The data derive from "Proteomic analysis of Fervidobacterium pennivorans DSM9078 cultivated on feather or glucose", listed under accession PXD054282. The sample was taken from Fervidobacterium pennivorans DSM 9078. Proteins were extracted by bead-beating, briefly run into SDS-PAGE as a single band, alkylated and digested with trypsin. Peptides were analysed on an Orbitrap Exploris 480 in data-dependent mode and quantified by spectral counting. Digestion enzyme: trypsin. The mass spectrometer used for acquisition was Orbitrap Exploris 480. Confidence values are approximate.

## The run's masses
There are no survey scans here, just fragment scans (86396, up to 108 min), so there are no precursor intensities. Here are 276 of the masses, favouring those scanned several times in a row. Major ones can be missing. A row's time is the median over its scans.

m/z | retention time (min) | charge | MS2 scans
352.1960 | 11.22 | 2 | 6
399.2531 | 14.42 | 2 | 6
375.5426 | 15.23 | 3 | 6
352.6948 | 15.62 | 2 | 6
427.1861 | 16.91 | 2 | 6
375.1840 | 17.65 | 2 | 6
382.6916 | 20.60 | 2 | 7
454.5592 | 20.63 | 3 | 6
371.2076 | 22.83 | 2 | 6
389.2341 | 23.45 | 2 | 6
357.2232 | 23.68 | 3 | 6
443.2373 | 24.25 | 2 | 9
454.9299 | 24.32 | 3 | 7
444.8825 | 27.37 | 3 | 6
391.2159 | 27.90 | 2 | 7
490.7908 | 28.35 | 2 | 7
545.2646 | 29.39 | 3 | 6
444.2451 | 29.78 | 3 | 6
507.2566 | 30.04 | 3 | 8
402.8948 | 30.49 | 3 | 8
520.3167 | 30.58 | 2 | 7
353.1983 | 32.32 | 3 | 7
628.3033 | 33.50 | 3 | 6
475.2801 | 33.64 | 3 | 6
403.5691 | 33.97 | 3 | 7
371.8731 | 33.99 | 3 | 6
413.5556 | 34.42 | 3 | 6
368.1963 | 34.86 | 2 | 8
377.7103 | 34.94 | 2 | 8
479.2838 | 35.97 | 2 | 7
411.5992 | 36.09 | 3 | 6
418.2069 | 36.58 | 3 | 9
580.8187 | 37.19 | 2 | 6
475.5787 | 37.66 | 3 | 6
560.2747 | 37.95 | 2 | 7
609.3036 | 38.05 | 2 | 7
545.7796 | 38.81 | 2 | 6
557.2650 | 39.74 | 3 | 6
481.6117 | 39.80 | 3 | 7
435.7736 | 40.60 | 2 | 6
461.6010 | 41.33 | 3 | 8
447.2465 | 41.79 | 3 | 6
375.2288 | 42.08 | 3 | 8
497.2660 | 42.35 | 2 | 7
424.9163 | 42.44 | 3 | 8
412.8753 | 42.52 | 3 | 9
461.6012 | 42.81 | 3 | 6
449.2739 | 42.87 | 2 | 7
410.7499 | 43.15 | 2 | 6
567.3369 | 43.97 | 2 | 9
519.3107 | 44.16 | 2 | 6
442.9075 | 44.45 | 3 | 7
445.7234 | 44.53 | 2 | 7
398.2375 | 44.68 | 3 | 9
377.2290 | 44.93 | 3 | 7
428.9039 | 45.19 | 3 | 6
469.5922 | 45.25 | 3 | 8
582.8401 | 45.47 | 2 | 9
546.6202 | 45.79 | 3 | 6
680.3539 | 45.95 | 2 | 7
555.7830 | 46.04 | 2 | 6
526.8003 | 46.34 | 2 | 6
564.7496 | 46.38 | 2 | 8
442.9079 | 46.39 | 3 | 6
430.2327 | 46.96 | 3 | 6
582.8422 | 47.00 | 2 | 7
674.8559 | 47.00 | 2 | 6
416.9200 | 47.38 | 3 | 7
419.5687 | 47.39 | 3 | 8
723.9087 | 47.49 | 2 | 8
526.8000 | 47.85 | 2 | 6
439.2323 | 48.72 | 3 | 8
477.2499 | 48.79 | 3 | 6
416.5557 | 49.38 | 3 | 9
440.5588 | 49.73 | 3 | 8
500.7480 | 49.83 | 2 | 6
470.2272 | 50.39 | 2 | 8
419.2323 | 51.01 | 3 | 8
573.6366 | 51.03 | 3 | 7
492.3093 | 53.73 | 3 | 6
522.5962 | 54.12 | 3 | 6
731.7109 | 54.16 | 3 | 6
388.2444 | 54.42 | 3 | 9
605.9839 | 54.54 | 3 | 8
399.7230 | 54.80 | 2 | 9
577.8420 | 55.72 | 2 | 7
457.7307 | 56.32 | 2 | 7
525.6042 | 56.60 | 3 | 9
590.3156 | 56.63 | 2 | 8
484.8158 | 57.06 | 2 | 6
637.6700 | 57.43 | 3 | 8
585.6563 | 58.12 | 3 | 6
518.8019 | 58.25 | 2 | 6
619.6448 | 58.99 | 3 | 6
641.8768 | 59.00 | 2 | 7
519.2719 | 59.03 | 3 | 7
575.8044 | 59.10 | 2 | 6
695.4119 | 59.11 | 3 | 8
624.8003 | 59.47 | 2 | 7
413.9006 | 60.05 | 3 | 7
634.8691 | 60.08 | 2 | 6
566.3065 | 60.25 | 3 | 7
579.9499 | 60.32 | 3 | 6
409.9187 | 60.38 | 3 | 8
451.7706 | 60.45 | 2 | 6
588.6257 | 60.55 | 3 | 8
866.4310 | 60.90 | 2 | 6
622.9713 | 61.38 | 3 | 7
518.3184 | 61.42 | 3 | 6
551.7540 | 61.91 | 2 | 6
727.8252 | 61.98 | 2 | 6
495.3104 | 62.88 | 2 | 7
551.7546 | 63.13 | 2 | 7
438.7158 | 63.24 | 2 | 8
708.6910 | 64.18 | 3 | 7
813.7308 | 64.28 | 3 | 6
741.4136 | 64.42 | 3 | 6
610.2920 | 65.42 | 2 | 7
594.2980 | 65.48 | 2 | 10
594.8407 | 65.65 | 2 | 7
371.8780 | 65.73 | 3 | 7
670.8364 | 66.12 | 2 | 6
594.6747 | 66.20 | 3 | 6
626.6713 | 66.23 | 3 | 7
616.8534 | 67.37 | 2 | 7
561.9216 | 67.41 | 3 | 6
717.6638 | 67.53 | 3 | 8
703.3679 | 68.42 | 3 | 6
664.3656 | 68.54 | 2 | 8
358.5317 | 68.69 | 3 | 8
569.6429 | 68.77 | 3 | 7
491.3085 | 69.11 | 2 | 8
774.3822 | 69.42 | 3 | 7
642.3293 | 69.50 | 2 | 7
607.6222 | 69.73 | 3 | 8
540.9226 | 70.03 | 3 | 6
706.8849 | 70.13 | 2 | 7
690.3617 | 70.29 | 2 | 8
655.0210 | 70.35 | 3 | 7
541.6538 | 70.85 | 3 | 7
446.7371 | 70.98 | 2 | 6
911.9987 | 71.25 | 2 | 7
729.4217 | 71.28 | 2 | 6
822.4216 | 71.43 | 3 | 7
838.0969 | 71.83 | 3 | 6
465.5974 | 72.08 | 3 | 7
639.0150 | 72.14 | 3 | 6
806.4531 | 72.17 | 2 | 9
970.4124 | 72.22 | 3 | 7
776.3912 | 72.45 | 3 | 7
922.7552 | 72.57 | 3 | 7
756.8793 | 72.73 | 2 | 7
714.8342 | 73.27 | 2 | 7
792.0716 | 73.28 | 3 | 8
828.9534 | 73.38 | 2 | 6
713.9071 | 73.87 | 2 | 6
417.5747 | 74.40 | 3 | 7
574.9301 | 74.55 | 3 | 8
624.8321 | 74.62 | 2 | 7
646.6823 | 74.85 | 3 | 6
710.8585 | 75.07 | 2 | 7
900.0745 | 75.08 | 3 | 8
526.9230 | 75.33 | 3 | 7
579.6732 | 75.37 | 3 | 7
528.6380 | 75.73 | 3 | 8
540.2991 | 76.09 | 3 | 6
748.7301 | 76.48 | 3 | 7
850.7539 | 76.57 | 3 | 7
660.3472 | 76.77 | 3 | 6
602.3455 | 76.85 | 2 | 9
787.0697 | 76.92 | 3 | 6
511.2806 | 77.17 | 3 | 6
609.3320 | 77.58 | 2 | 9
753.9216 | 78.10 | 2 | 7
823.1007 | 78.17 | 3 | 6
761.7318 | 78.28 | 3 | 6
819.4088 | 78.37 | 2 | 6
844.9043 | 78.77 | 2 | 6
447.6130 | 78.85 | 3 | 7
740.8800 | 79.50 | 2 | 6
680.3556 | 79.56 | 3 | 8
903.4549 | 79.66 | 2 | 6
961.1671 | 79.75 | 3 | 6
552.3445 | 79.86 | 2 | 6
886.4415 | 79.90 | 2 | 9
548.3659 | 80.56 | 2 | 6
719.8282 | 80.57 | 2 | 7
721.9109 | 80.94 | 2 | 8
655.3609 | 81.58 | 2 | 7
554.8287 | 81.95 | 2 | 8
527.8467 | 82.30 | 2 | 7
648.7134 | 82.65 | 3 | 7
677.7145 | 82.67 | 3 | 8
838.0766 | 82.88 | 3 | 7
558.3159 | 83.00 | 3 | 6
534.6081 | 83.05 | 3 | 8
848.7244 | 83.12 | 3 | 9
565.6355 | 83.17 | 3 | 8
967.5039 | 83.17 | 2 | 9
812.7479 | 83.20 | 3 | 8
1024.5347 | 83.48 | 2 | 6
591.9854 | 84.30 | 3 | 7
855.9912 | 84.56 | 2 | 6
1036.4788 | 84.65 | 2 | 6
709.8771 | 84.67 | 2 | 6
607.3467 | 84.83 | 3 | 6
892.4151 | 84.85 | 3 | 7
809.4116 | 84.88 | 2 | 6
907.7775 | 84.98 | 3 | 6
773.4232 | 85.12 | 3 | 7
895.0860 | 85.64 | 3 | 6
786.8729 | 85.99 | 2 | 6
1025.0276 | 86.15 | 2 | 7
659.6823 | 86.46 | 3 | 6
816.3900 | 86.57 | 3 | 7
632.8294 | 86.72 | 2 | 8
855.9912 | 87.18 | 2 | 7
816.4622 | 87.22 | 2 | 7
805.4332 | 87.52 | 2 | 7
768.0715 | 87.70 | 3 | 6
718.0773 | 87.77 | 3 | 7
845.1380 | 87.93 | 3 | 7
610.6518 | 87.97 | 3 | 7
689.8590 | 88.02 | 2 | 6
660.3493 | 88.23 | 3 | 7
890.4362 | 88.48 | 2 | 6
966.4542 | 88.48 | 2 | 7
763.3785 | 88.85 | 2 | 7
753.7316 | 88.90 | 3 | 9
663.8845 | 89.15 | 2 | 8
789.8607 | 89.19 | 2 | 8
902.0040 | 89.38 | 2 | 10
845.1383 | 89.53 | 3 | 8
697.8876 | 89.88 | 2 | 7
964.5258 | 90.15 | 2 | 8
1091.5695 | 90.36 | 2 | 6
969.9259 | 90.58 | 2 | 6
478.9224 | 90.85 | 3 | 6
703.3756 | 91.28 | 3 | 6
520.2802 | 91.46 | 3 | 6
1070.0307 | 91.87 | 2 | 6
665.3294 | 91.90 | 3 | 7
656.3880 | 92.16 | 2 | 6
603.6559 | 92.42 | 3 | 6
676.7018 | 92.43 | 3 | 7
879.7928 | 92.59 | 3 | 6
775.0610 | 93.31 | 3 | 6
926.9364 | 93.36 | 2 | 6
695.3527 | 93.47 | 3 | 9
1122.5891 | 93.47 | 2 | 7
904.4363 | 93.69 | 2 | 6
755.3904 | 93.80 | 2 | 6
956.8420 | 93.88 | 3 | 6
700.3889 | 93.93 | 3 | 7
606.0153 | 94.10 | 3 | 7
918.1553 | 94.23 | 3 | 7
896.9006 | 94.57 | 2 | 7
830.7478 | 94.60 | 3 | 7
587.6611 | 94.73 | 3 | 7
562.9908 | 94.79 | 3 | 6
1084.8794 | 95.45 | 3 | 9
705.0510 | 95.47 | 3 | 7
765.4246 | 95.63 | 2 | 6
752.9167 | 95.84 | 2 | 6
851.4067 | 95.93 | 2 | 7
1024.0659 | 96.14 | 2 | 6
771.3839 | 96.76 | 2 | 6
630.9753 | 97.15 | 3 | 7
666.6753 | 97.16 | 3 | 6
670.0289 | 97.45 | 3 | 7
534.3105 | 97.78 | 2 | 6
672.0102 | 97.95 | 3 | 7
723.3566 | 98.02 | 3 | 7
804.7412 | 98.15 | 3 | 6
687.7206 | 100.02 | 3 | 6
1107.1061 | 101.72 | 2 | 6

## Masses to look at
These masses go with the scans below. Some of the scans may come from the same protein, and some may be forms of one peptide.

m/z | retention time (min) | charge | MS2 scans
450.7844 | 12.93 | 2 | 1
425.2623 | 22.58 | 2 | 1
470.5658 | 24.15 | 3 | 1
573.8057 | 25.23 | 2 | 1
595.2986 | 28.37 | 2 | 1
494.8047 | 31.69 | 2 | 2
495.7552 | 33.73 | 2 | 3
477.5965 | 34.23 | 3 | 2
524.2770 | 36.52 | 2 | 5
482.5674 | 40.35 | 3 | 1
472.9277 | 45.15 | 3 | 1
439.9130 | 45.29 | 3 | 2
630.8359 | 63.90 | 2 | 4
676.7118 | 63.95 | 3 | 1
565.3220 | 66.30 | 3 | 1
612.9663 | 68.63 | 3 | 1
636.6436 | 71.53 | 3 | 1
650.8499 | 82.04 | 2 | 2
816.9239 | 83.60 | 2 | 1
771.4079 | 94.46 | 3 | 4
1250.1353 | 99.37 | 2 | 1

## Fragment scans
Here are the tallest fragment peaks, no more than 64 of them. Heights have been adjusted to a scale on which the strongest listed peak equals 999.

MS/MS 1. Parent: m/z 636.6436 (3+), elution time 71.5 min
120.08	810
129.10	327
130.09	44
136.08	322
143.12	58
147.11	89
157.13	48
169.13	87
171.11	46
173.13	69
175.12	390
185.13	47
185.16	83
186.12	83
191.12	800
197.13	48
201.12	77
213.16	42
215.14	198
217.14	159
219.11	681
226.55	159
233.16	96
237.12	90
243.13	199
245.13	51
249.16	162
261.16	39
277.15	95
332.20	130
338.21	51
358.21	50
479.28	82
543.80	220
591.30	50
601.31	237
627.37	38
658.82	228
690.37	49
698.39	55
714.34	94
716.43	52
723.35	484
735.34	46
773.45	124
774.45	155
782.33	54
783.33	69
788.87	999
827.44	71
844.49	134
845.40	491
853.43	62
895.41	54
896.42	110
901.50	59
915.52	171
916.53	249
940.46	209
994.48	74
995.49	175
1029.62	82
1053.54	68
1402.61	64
Candidates, best first:
1) AFIMEDDELEAVRVDR - 0.99
Fragment matches: 788.87 is y13(2+); 120.08 is imm(F); 191.12 is a2; 219.11 is b2; 845.40 is y14(2+); 723.35 is y12(2+); 175.12 is y1; 601.31 is y10(2+); 658.82 is y11(2+); 543.80 is y9(2+); 243.13 is internal-EL; 215.14 is internal-EL-28; 217.14 is internal-IM-28; 332.20 is b3; 233.16 is internal-FI-28; 714.34 is y12-18(2+); 479.28 is y8(2+); 827.44 is y7-17; 143.12 is internal-AV-28; 698.39 is y6-17; 245.13 is internal-IM; 358.21 is y6(2+); 171.11 is internal-AV; 261.16 is internal-FI

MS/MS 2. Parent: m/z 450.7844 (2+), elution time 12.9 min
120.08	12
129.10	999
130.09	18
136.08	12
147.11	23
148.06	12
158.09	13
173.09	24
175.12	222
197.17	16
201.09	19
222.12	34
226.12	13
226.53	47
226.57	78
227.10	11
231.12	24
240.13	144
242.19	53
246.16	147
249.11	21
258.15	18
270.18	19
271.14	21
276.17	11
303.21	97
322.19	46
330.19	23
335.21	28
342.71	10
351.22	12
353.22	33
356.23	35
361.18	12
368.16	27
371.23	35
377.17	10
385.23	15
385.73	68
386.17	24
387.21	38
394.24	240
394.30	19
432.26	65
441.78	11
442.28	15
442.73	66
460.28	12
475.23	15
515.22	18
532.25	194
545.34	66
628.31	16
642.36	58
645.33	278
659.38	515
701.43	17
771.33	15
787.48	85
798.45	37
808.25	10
Candidates, best first:
1) IKNIEKR - 0.95
Fragment matches: 659.38 is y5; 394.24 is y6(2+); 175.12 is y1; 303.21 is y2; 787.48 is y6; 385.73 is y6-17(2+); 545.34 is y4; 432.26 is y3; 642.36 is y5-17; 242.19 is b2; 356.23 is b3; 330.19 is y5(2+); 385.23 is y6-18(2+); 158.09 is y1-17; 441.78 is parent-18(2+)
Another precursor seems to contribute: EKLGNDAR/2 at m/z 451.74, with 246.16 is y2; 258.15 is b2; 361.18 is y3; 371.23 is b3; 475.23 is y4; 532.25 is y5; 645.33 is y6

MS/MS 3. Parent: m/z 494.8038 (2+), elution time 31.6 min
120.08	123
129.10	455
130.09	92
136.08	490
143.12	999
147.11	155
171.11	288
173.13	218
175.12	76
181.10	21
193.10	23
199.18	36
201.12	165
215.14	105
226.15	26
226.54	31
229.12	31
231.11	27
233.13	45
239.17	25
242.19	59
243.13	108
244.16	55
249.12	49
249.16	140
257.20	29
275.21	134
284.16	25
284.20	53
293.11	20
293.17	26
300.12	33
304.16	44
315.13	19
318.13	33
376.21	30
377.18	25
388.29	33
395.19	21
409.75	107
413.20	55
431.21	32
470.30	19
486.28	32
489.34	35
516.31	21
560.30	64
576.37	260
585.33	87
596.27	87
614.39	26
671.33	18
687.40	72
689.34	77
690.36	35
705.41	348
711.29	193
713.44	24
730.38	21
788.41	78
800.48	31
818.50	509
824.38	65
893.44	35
Candidates, best first:
1) GILESTLKK - 0.99
Fragment matches: 143.12 is a2; 818.50 is y7; 129.10 is y1-18; 705.41 is y6; 171.11 is b2; 576.37 is y5; 147.11 is y1; 275.21 is y2; 243.13 is internal-LE; 409.75 is y7(2+); 215.14 is internal-TL; 130.09 is y1-17; 687.40 is y6-18; 242.19 is internal-LK; 284.20 is b3; 489.34 is y4; 300.12 is internal-EST-18; 388.29 is y3; 318.13 is internal-EST; 431.21 is internal-LEST; 800.48 is y7-18; 257.20 is y2-18

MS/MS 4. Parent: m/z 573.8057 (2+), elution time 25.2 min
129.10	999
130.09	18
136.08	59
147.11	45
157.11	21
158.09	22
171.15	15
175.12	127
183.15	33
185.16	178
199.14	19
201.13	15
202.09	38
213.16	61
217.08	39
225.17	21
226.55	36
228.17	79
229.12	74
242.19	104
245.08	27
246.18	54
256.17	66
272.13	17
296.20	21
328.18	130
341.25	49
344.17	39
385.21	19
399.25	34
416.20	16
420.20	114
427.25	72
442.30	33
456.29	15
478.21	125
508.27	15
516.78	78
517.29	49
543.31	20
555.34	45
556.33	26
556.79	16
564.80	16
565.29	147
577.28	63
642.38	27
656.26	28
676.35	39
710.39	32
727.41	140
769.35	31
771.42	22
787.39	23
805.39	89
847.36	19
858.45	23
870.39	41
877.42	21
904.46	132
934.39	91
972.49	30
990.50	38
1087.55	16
Candidates, best first:
1) RIQTLDMNR - 0.99
Fragment matches: 565.29 is parent-17(2+); 727.41 is b6; 175.12 is y1; 420.20 is y3; 990.50 is y8; 710.39 is b6-17; 972.49 is b8; 858.45 is b7; 158.09 is y1-17; 877.42 is y7; 157.11 is y1-18; 272.13 is y2-17; 564.80 is parent-18(2+)

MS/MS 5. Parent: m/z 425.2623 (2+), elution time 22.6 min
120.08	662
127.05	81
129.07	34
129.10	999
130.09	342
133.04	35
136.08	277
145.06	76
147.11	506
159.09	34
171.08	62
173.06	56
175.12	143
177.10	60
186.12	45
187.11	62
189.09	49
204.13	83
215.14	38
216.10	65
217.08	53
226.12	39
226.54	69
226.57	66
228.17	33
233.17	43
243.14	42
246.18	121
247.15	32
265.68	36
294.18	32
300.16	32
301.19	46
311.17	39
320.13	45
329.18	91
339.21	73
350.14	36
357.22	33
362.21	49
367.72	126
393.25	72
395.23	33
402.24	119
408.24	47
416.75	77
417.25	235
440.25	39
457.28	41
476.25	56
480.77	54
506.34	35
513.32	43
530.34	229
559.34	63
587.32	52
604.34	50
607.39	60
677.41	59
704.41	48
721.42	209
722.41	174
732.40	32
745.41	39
Candidates, best first:
1) KNTLFVK - 0.99
Fragment matches: 129.10 is y1-18; 120.08 is imm(F); 147.11 is y1; 130.09 is y1-17; 721.42 is y6; 246.18 is y2; 329.18 is internal-NTL; 416.75 is parent-17(2+); 393.25 is y3; 607.39 is y5; 587.32 is b5-17; 604.34 is b5; 362.21 is internal-TLF; 243.14 is b2; 226.12 is b2-17; 311.17 is internal-NTL-18; 440.25 is b4-17; 506.34 is y4; 228.17 is y2-18
Another precursor seems to contribute: DGFLNRK/2 at m/z 425.23, with 173.06 is b2; 320.13 is b3; 417.25 is y3; 530.34 is y4; 677.41 is y5

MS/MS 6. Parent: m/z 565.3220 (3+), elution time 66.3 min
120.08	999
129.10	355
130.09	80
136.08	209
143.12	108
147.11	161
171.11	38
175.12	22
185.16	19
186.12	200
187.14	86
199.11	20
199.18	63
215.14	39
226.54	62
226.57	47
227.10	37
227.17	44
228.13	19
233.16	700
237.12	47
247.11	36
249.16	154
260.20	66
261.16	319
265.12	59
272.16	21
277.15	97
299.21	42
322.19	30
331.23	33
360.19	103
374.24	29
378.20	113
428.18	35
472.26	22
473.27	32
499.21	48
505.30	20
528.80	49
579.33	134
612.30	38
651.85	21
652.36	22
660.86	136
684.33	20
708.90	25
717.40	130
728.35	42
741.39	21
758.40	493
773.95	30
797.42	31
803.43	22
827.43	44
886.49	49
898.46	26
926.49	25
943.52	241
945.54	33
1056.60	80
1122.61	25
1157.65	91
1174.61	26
Candidates, best first:
1) FLLYTLGKPSNEALK - 0.99
Fragment matches: 120.08 is imm(F); 233.16 is a2; 758.40 is y7; 129.10 is y1-18; 261.16 is b2; 943.52 is y9; 136.08 is imm(Y); 186.12 is internal-GK; 147.11 is y1; 249.16 is internal-LY-28; 660.86 is y12(2+); 579.33 is y11(2+); 717.40 is y13(2+); 378.20 is internal-LYT; 143.12 is internal-LG-28; 360.19 is internal-LYT-18; 277.15 is internal-LY; 1157.65 is y11; 187.14 is internal-TL-28; 130.09 is y1-17; 1056.60 is y10; 260.20 is y2; 199.18 is internal-LL-28; 265.12 is internal-YT; 886.49 is y8; 528.80 is y10(2+); 499.21 is internal-PSNEA; 237.12 is internal-YT-28; 227.17 is internal-LL; 299.21 is internal-LGK; 215.14 is internal-TL; 612.30 is internal-PSNEAL; 171.11 is internal-LG; 247.11 is internal-YT-18; 428.18 is internal-PSNE; 331.23 is y3; 773.95 is y14(2+); 374.24 is b3; 926.49 is y9-17; 652.36 is y12-18(2+) isotope; 472.26 is y9(2+); 651.85 is y12-18(2+); 272.16 is internal-TLG

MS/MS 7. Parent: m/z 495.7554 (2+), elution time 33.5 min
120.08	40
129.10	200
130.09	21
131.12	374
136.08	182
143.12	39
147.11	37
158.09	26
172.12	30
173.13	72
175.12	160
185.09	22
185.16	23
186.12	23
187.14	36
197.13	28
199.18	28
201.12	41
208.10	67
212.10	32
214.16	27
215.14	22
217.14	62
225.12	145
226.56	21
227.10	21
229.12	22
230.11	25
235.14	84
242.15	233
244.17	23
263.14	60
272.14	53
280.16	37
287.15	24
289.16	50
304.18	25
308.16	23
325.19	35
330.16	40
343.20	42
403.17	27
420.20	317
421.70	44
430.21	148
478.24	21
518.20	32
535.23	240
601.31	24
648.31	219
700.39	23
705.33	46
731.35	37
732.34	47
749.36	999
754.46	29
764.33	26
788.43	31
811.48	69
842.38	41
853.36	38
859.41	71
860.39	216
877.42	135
Compared with scan 4, the neutral mass is about 156.10 Da lighter. Shared peaks include that scan's y1, y3 and y7.
Candidates, best first:
1) IQTLDMNR - 0.99
Fragment matches: 749.36 is y6; 420.20 is y3; 535.23 is y4; 242.15 is b2; 648.31 is y5; 860.39 is y7-17; 175.12 is y1; 430.21 is y7-18(2+); 225.12 is b2-17; 877.42 is y7; 859.41 is y7-18; 272.14 is y2-17; 289.16 is y2; 732.34 is y6-17; 343.20 is b3; 201.12 is internal-LD-28; 330.16 is internal-TLD; 731.35 is y6-18; 187.14 is internal-TL-28; 325.19 is b3-18; 212.10 is internal-QT-18; 518.20 is y4-17; 197.13 is internal-TL-18; 214.16 is a2; 403.17 is y3-17; 158.09 is y1-17; 230.11 is internal-QT; 229.12 is internal-LD; 215.14 is internal-TL

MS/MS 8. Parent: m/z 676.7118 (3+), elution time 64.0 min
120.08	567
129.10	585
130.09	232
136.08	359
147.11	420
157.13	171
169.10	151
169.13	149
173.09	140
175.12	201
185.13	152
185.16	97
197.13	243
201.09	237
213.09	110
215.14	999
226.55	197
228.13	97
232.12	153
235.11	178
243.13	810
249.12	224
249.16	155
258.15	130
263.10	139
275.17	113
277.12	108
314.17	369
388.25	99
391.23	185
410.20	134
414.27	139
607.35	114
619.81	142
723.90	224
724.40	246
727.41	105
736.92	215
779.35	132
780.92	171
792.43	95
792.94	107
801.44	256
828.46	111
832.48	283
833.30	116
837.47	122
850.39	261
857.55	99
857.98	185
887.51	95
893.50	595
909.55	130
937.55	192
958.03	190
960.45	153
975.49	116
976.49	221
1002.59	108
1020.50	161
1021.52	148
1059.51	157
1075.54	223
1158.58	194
Candidates, best first:
1) LEALETEQEKLKEVLQK - 0.99
Fragment matches: 215.14 is a2; 243.13 is b2; 893.50 is y15(2+); 129.10 is y1-18; 147.11 is y1; 314.17 is b3; 801.44 is y13(2+); 130.09 is y1-17; 736.92 is y12(2+); 958.03 is y16(2+); 857.98 is y14(2+); 258.15 is y2-17; 275.17 is y2; 792.94 is y13-18(2+) isotope; 857.55 is y7; 388.25 is y3; 792.43 is y13-18(2+)

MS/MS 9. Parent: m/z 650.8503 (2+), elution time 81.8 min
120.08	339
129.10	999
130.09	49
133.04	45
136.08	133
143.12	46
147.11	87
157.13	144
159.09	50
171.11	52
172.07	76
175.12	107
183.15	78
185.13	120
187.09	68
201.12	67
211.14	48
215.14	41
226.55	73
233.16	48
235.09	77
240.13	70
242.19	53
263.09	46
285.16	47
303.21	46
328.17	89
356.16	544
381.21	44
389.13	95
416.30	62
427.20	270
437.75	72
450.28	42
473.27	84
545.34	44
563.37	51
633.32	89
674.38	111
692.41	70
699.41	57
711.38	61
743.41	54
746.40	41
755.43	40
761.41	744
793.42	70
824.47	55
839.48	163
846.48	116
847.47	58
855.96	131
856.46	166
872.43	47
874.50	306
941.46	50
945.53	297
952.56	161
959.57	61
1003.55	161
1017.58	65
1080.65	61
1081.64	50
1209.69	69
Candidates, best first:
1) C[+39.9949]LVAISEEIRK - 0.65
2) C[+39.9949]LVALSEEIRK - 0.05
The sequence fits with Ile and with Leu.
Fragment matches under the best match: 129.10 is y1-18; 761.41 is y6; 356.16 is b3; 874.50 is y7; 945.53 is y8; 427.20 is b4; 674.38 is y5; 328.17 is a3; 147.11 is y1; 473.27 is y8(2+); 437.75 is y7(2+); 416.30 is y3; 743.41 is y6-18; 130.09 is y1-17; 303.21 is y2; 381.21 is y6(2+); 545.34 is y4

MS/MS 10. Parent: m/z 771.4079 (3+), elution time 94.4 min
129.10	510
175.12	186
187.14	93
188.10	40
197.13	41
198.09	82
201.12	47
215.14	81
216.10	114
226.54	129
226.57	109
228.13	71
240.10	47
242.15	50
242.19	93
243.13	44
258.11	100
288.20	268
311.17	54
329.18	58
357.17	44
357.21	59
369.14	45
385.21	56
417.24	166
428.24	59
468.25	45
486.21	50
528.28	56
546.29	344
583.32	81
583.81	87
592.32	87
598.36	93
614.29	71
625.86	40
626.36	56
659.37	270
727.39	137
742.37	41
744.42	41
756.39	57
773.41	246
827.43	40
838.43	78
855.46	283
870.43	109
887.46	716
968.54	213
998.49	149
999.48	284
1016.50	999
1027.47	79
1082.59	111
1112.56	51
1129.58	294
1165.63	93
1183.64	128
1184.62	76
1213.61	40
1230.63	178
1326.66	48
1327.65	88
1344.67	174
Candidates, best first:
1) IKDLQEQINTLENNLEELR - 0.98
Fragment matches: 1016.50 is y8; 887.46 is y7; 546.29 is y4; 1129.58 is y9; 999.48 is y8-17; 855.46 is b7; 659.37 is y5; 288.20 is y2; 773.41 is y6; 968.54 is b8; 175.12 is y1; 1230.63 is y10; 1344.67 is y11; 417.24 is y3; 998.49 is y8-18; 1183.64 is b10; 216.10 is internal-NT; 1082.59 is b9; 870.43 is y7-17; 258.11 is internal-QE; 242.19 is b2; 187.14 is internal-TL-28; 598.36 is b5; 1165.63 is b10-18; 1327.65 is y11-17; 583.81 is b10-17(2+); 592.32 is b10(2+); 198.09 is internal-NT-18; 583.32 is b10-18(2+); 215.14 is internal-TL; 838.43 is b7-17; 228.13 is internal-IN; 357.21 is b3; 428.24 is b7(2+); 329.18 is internal-INT; 756.39 is y6-17; 528.28 is y4-18; 311.17 is internal-INT-18; 1112.56 is y9-17; 242.15 is internal-LQ; 1326.66 is y11-18; 240.10 is internal-QE-18; 243.13 is internal-LE; 357.17 is internal-DLQ; 197.13 is internal-TL-18; 827.43 is b14(2+); 1213.61 is y10-17; 188.10 is internal-NT-28

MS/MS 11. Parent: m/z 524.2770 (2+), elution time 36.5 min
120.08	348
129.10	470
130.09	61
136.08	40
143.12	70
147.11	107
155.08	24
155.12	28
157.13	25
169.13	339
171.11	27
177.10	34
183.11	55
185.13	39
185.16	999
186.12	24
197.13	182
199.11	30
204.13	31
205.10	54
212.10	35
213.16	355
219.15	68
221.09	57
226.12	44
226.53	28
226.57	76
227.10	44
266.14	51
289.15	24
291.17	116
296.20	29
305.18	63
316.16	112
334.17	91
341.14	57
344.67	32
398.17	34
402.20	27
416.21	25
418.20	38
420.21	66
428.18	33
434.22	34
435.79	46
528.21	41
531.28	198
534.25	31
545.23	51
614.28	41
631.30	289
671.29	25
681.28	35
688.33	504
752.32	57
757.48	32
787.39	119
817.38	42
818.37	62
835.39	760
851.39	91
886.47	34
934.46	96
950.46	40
Candidates, best first:
1) IVFGPNESGK - 0.99
Fragment matches: 185.16 is a2; 835.39 is y8; 688.33 is y7; 129.10 is y1-18; 213.16 is b2; 120.08 is imm(F); 631.30 is y6; 291.17 is y3; 316.16 is y6(2+); 147.11 is y1; 934.46 is y9; 420.21 is y4; 818.37 is y8-17; 130.09 is y1-17; 341.14 is internal-PNE; 205.10 is internal-FG; 817.38 is y8-18; 614.28 is y6-17; 418.20 is y8(2+); 212.10 is internal-PN; 398.17 is internal-GPNE; 177.10 is internal-FG-28; 428.18 is internal-PNES; 344.67 is y7(2+); 534.25 is y5; 204.13 is y2; 402.20 is y4-18; 671.29 is y7-17; 186.12 is y2-18; 155.08 is internal-GP

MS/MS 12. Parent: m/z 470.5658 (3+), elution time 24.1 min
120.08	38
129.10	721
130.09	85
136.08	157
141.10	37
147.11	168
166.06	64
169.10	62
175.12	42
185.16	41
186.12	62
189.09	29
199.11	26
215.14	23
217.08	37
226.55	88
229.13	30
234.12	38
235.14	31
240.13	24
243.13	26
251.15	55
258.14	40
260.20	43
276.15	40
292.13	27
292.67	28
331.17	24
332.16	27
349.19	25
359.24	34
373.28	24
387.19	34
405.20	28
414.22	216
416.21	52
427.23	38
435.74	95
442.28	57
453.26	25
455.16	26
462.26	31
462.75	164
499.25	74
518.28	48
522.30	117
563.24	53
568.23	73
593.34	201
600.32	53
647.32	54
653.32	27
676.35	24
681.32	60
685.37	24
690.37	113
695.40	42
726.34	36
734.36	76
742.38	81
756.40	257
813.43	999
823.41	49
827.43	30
Candidates, best first:
1) KTEGM[+15.9949]ISELEEK - 0.90
Fragment matches: 129.10 is y1-18; 147.11 is y1; 130.09 is y1-17; 734.36 is y6; 499.25 is b5-64; 647.32 is y5; 563.24 is b5; 416.21 is b4; 518.28 is y4; 258.14 is y2-18; 276.15 is y2; 387.19 is y3-18; 405.20 is y3

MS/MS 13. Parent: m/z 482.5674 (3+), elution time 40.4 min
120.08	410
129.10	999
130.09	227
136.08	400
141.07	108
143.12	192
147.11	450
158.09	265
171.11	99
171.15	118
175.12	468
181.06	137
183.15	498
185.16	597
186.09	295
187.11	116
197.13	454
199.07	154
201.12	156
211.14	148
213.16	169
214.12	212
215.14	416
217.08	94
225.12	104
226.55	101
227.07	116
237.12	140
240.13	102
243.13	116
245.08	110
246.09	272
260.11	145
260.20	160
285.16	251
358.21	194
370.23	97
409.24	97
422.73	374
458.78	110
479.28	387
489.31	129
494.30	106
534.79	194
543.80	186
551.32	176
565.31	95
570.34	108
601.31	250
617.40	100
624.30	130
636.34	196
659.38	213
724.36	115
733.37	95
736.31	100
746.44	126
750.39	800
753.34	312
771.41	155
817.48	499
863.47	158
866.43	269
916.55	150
Relative to scan 1, this peptide measures about 462.23 Da lighter. Shared peaks include scan 1's y1, y6(2+), y8(2+), y9(2+) and y10(2+).
Candidates, best first:
1) EDDELEAVRVDR - 0.99
Fragment matches: 175.12 is y1; 479.28 is y8(2+); 422.73 is y7(2+); 158.09 is y1-17; 601.31 is y10(2+); 358.21 is y6(2+); 534.79 is y9-18(2+); 543.80 is y9(2+); 227.07 is b2-18; 245.08 is b2; 217.08 is a2

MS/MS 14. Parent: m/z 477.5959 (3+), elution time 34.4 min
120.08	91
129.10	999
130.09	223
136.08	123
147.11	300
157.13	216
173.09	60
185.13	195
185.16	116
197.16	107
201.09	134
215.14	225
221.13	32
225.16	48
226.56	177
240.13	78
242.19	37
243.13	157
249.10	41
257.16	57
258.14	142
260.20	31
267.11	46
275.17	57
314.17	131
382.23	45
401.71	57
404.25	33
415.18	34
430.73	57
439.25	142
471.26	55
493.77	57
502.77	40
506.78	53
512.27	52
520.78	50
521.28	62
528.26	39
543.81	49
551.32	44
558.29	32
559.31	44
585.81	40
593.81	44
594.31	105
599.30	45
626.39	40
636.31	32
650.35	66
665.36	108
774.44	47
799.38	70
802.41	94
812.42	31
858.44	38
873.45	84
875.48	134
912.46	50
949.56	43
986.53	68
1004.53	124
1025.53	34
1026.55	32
Compared with scan 8, the neutral mass is about 597.35 Da lighter. Shared peaks include scan 8's b2, b3 and y1. Moved by the same mass, divided by the ion's charge: that scan's y7 to 260.20 (y2 here), y13(2+) to 502.77 (y8(2+) here), y14(2+) to 559.31 (y9(2+) here).
Candidates, best first:
1) LEALETEQEKLK - 0.99
Fragment matches: 129.10 is y1-18; 147.11 is y1; 215.14 is a2; 130.09 is y1-17; 243.13 is b2; 875.48 is y7; 314.17 is b3; 1004.53 is y8; 774.44 is y6; 559.31 is y9(2+); 502.77 is y8(2+); 260.20 is y2
Another precursor seems to contribute: KLAELAHNYLQK/3 at m/z 476.61, with 242.19 is b2; 275.17 is y2; 551.32 is y4; 626.39 is b6; 665.36 is y5; 873.45 is y7

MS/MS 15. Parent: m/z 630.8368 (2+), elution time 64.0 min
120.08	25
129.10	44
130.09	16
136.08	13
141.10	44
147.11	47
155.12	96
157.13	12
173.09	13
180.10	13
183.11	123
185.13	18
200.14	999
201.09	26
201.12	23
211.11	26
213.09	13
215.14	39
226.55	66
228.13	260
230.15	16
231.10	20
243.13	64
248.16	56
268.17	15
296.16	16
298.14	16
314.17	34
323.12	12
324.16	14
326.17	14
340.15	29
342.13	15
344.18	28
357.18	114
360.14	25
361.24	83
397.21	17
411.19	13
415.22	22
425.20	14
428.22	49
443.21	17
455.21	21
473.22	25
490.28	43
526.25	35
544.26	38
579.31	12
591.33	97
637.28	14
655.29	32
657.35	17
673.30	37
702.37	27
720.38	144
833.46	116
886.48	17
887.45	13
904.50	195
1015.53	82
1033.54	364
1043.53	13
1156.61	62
Candidates, best first:
1) NIEAIETELTK - 0.99
Fragment matches: 200.14 is a2; 1033.54 is y9; 228.13 is b2; 904.50 is y8; 720.38 is y6; 833.46 is y7; 357.18 is b3; 591.33 is y5; 361.24 is y3; 1015.53 is y9-18; 243.13 is internal-IE; 248.16 is y2; 428.22 is b4; 147.11 is y1; 129.10 is y1-18; 490.28 is y4; 215.14 is internal-LT; 314.17 is internal-IEA; 340.15 is b3-17; 344.18 is internal-IET; 702.37 is y6-18; 211.11 is b2-17; 201.09 is internal-EA; 473.22 is internal-IETE; 360.14 is internal-ETE; 415.22 is internal-AIET; 231.10 is internal-ET; 185.13 is internal-AI; 443.21 is internal-EAIE; 130.09 is y1-17; 296.16 is internal-IEA-18; 230.15 is y2-18; 342.13 is internal-ETE-18; 326.17 is internal-IET-18; 173.09 is internal-EA-28; 213.09 is internal-ET-18; 411.19 is b4-17; 157.13 is internal-AI-28

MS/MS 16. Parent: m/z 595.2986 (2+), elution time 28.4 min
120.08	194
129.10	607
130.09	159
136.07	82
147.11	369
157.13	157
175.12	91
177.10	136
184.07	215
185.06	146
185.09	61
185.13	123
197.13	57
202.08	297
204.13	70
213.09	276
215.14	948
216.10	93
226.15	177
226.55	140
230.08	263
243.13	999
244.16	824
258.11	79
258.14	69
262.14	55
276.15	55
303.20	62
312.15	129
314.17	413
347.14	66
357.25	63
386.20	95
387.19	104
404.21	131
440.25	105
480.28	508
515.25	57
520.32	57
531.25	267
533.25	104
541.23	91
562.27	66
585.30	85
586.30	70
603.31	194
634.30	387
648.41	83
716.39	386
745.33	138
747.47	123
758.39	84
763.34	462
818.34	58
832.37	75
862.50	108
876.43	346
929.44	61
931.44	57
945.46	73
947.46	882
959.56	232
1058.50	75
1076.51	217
Against scan 14, the neutral mass is about 241.18 Da lighter. The peaks in common include scan 14's b2, b3 and y1. Moved by the same mass: scan 14's y6 to 533.25 (y4 here), y7 to 634.30 (y5 here), y8 to 763.34 (y6 here).
Candidates, best first:
1) LEALETEQEK - 0.99
Fragment matches: 243.13 is b2; 215.14 is a2; 947.46 is y8; 129.10 is y1-18; 763.34 is y6; 314.17 is b3; 634.30 is y5; 147.11 is y1; 876.43 is y7; 1076.51 is y9; 130.09 is y1-17; 157.13 is internal-AL-28; 745.33 is y6-18; 404.21 is y3; 185.13 is internal-AL; 387.19 is y3-17; 533.25 is y4; 386.20 is y3-18; 258.11 is internal-EQ; 1058.50 is y9-18; 586.30 is parent-18(2+); 258.14 is y2-18; 929.44 is y8-18; 515.25 is y4-18; 276.15 is y2

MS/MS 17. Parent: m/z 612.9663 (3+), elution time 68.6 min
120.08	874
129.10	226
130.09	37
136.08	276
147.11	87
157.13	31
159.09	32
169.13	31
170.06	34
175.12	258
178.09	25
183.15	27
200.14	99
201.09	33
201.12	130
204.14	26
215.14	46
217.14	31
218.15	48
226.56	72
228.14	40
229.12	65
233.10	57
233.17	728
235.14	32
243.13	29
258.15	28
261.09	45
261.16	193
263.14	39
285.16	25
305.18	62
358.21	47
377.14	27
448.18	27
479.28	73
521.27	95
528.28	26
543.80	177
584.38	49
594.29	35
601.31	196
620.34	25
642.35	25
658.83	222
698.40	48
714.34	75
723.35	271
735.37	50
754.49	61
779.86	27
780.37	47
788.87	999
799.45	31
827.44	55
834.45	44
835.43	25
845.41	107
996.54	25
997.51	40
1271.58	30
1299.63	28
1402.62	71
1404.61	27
Relative to scan 1, this peptide measures about 71.03 Da lighter. The peaks in common include scan 1's y6(2+), y8(2+), y9(2+), y10(2+), y11(2+), y12(2+), y13(2+) and y14(2+). Moved by the same mass: scan 1's b3 to 261.16 (b2 here).
Candidates, best first:
1) FIMEDDELEAVRVDR - 0.99
Fragment matches: 788.87 is y13(2+); 120.08 is imm(F); 233.17 is a2; 723.35 is y12(2+); 175.12 is y1; 658.83 is y11(2+); 601.31 is y10(2+); 261.16 is b2; 543.80 is y9(2+); 845.41 is y14(2+); 714.34 is y12-18(2+); 479.28 is y8(2+); 827.44 is y7-17; 698.40 is y6-17; 358.21 is y6(2+); 215.14 is internal-EL-28; 261.09 is internal-ME; 201.09 is internal-EA; 243.13 is internal-EL; 1299.63 is y11-17; 779.86 is y13-18(2+)

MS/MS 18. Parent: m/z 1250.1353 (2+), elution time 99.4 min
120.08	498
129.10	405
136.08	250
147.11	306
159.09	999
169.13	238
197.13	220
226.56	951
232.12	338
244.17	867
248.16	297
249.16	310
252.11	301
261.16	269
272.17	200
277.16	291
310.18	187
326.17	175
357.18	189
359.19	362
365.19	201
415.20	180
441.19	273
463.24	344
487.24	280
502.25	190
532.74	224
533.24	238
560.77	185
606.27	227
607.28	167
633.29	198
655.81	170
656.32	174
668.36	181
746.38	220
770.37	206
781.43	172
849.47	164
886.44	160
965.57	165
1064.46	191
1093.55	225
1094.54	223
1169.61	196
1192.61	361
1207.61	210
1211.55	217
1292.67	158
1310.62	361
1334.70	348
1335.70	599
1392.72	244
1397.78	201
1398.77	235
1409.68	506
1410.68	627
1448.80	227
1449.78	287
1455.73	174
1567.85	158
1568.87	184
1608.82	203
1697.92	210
Candidates, best first:
1) YIWIDSLDTTVVDEAQNLIYK - 0.90
Fragment matches: 159.09 is imm(W); 129.10 is y1-18; 1192.61 is y10; 463.24 is b3; 249.16 is a2; 147.11 is y1; 277.16 is b2; 136.08 is imm(Y); 1392.72 is y12; 1093.55 is y9; 1608.82 is y14; 310.18 is y2; 415.20 is internal-WID; 849.47 is y7

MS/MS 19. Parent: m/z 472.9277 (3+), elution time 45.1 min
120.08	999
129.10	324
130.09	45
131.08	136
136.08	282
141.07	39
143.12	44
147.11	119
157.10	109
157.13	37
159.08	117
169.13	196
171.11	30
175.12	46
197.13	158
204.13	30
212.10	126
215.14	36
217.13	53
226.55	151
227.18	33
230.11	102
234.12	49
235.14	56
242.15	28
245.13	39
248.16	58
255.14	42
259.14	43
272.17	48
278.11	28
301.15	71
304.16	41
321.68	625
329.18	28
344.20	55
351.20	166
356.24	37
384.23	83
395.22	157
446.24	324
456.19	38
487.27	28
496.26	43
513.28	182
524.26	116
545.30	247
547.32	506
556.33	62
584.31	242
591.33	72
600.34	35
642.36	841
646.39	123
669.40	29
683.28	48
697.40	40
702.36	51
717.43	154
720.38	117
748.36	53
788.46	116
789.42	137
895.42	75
Compared with scan 15, the neutral mass is about 156.10 Da heavier. Shared peaks include that scan's y1, y2, y5 and y6. Shifted by that mass: scan 15's b2 to 384.23 (b3 here), b3 to 513.28 (b4 here), b4 to 584.31 (b5 here).
Candidates, best first:
1) RNIEAIETELTK - 0.90
Fragment matches: 129.10 is y1-18; 584.31 is b5; 513.28 is b4; 147.11 is y1; 720.38 is y6; 384.23 is b3; 591.33 is y5; 248.16 is y2; 130.09 is y1-17; 697.40 is b6; 356.24 is a3; 669.40 is a6
Another precursor seems to contribute: ASAAVPVFGK/2 at m/z 473.77, with 159.08 is b2; 204.13 is y2; 230.11 is b3; 301.15 is b4; 351.20 is y3; 547.32 is y5; 646.39 is y6; 717.43 is y7; 788.46 is y8

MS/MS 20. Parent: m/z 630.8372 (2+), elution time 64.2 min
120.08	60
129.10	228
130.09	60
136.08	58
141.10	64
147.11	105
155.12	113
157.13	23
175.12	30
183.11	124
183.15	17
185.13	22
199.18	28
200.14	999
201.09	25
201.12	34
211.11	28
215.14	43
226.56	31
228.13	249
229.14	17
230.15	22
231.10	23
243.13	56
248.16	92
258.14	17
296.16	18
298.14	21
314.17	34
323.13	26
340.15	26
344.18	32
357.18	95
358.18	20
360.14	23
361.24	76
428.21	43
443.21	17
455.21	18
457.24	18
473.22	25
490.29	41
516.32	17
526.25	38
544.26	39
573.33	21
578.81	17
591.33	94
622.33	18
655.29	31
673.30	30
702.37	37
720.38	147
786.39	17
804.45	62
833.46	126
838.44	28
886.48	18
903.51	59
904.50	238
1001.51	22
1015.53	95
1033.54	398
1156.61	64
Same precursor as scan 15 and at about the same time. Recurring here: that scan's y2, y3, y4, y5, y6, y7, y8 and y9.
Candidates, best first:
1) NIEAIETELTK - 0.99
Fragment matches: 200.14 is a2; 1033.54 is y9; 228.13 is b2; 904.50 is y8; 129.10 is y1-18; 720.38 is y6; 833.46 is y7; 147.11 is y1; 357.18 is b3; 1015.53 is y9-18; 591.33 is y5; 248.16 is y2; 361.24 is y3; 130.09 is y1-17; 243.13 is internal-IE; 215.14 is internal-LT; 428.21 is b4; 490.29 is y4; 702.37 is y6-18; 314.17 is internal-IEA; 344.18 is internal-IET; 211.11 is b2-17; 340.15 is b3-17; 201.09 is internal-EA; 473.22 is internal-IETE; 231.10 is internal-ET; 157.13 is internal-AI-28; 360.14 is internal-ETE; 230.15 is y2-18; 185.13 is internal-AI; 573.33 is y5-18; 296.16 is internal-IEA-18; 886.48 is y8-18; 443.21 is internal-EAIE

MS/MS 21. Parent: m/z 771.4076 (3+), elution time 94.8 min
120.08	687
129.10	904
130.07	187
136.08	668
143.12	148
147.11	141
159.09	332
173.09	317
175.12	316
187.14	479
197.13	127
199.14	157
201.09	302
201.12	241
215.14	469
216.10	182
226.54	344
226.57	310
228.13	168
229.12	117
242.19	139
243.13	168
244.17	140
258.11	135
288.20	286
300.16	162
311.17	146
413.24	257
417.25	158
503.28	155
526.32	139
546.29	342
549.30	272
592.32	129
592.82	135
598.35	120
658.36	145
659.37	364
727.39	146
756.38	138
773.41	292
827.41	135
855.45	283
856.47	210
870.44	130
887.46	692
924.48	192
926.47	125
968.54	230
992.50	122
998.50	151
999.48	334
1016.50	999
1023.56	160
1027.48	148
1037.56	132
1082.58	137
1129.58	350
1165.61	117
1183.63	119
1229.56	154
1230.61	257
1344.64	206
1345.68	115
Same precursor as scan 10 and at about the same time. Shared peaks include that scan's y2, y3, y4, y5, y6, y7, y8 and y9.
Candidates, best first:
1) IKDLQEQINTLENNLEELR - 0.99
Fragment matches: 1016.50 is y8; 887.46 is y7; 659.37 is y5; 1129.58 is y9; 546.29 is y4; 999.48 is y8-17; 175.12 is y1; 773.41 is y6; 288.20 is y2; 855.45 is b7; 968.54 is b8; 417.25 is y3; 998.50 is y8-18; 727.39 is b6; 242.19 is b2; 756.38 is y6-17; 1082.58 is b9; 592.82 is b10(2+) isotope; 870.44 is y7-17; 592.32 is b10(2+); 598.35 is b5; 1183.63 is b10; 1165.61 is b10-18

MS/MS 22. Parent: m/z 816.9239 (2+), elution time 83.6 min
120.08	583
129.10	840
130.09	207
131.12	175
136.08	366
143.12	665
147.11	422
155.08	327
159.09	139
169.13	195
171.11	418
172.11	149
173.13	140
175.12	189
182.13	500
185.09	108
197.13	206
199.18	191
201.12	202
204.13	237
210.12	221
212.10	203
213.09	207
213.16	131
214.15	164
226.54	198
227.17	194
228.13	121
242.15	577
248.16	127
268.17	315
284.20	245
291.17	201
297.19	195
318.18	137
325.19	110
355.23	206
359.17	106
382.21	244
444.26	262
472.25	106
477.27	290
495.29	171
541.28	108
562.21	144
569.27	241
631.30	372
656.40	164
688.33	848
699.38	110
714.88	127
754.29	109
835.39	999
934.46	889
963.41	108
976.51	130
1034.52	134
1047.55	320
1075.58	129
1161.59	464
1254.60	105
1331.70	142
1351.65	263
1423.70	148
Against scan 11, the neutral mass is about 585.29 Da heavier. Shared peaks include scan 11's y1, y2, y3, y6, y7, y8 and y9.
Candidates, best first:
1) FGPGLNIVFGPNESGK - 0.99
Fragment matches: 835.39 is y8; 934.46 is y9; 688.33 is y7; 129.10 is y1-18; 120.08 is imm(F); 1161.59 is y11; 147.11 is y1; 631.30 is y6; 1047.55 is y10; 268.17 is internal-PGL; 444.26 is a5; 382.21 is internal-PGLN; 569.27 is b6-17; 204.13 is y2; 130.09 is y1-17; 212.10 is internal-GPG; 291.17 is y3; 495.29 is internal-PGLNI; 1331.70 is y13; 714.88 is y14(2+); 699.38 is b7; 325.19 is internal-GPGL; 359.17 is b4; 472.25 is b5

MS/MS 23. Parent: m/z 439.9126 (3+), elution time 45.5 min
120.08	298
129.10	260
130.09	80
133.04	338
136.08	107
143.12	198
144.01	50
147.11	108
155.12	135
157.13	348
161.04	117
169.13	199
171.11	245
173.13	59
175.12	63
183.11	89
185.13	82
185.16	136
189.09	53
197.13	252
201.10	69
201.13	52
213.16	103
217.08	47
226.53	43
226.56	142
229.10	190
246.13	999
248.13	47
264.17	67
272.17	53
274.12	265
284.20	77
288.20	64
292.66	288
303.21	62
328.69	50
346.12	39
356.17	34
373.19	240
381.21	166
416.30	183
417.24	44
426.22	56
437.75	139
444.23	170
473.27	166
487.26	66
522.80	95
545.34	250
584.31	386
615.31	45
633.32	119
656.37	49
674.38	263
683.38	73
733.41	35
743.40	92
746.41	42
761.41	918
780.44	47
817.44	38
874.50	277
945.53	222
Candidates, best first:
1) C[+57.0215]LVAISEEIRK - 0.50
2) C[+57.0215]LVALSEEIRK - 0.50
The sequence fits with Ile and with Leu.
Fragment matches under the best match: 246.13 is a2; 761.41 is y6; 157.13 is internal-AI-28; 133.04 is a1; 874.50 is y7; 274.12 is b2; 674.38 is y5; 129.10 is y1-18; 545.34 is y4; 171.11 is internal-VA; 373.19 is b3; 945.53 is y8; 143.12 is internal-VA-28; 416.30 is y3; 444.23 is b4; 473.27 is y8(2+); 381.21 is y6(2+); 437.75 is y7(2+); 185.16 is internal-LV-28; 147.11 is y1; 213.16 is internal-LV; 522.80 is y9(2+); 743.40 is y6-18; 185.13 is internal-AI; 130.09 is y1-17; 264.17 is y4-18(2+); 303.21 is y2; 426.22 is b4-18; 189.09 is internal-SE-28; 328.69 is y5-18(2+); 656.37 is y5-18; 217.08 is internal-SE; 346.12 is internal-SEE

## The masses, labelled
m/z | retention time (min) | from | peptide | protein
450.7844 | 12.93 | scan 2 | IKNIEKR | Rad50/SbcC-type AAA domain-containing protein (H9UCA7)
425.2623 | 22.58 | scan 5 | KNTLFVK | Rad50/SbcC-type AAA domain-containing protein (H9UCA7)
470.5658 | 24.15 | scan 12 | KTEGM[+15.9949]ISELEEK | Rad50/SbcC-type AAA domain-containing protein (H9UCA7)
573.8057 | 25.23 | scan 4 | RIQTLDMNR | Rad50/SbcC-type AAA domain-containing protein (H9UCA7)
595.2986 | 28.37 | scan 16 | LEALETEQEK | Rad50/SbcC-type AAA domain-containing protein (H9UCA7)
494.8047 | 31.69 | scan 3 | GILESTLKK | Rad50/SbcC-type AAA domain-containing protein (H9UCA7)
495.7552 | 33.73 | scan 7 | IQTLDMNR | Rad50/SbcC-type AAA domain-containing protein (H9UCA7)
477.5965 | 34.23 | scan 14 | LEALETEQEKLK | Rad50/SbcC-type AAA domain-containing protein (H9UCA7)
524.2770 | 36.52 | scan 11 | IVFGPNESGK | Rad50/SbcC-type AAA domain-containing protein (H9UCA7)
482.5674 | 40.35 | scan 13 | EDDELEAVRVDR | Rad50/SbcC-type AAA domain-containing protein (H9UCA7)
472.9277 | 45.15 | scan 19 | RNIEAIETELTK | Rad50/SbcC-type AAA domain-containing protein (H9UCA7)
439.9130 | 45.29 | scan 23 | C[+57.0215]LVAISEEIRK (I or L uncertain) | Rad50/SbcC-type AAA domain-containing protein (H9UCA7)
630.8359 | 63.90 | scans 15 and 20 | NIEAIETELTK | Rad50/SbcC-type AAA domain-containing protein (H9UCA7)
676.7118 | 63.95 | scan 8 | LEALETEQEKLKEVLQK | Rad50/SbcC-type AAA domain-containing protein (H9UCA7)
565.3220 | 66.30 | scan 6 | FLLYTLGKPSNEALK | Rad50/SbcC-type AAA domain-containing protein (H9UCA7)
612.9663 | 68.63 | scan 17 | FIMEDDELEAVRVDR | Rad50/SbcC-type AAA domain-containing protein (H9UCA7)
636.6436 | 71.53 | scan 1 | AFIMEDDELEAVRVDR | Rad50/SbcC-type AAA domain-containing protein (H9UCA7)
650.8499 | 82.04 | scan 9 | C[+39.9949]LVAISEEIRK (uncertain) | Rad50/SbcC-type AAA domain-containing protein (H9UCA7), if the peptide is right
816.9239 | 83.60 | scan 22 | FGPGLNIVFGPNESGK | Rad50/SbcC-type AAA domain-containing protein (H9UCA7)
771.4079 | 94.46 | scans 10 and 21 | IKDLQEQINTLENNLEELR | Rad50/SbcC-type AAA domain-containing protein (H9UCA7)
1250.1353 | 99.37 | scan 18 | YIWIDSLDTTVVDEAQNLIYK | Rad50/SbcC-type AAA domain-containing protein (H9UCA7)

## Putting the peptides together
- Scans 1, 2, 3, 4, 5, 6, 7, 8, 10, 11, 12, 13, 14, 15, 16, 17, 18, 19, 20, 21, 22 and 23: 20 peptides of Rad50/SbcC-type AAA domain-containing protein (Ferpe_1043, H9UCA7). These scans cover residues 21-36, 42-56, 97-121, 138-168, 172-204, 220-252 and 260-276 of its 819 residues. Scan 9 may belong here too.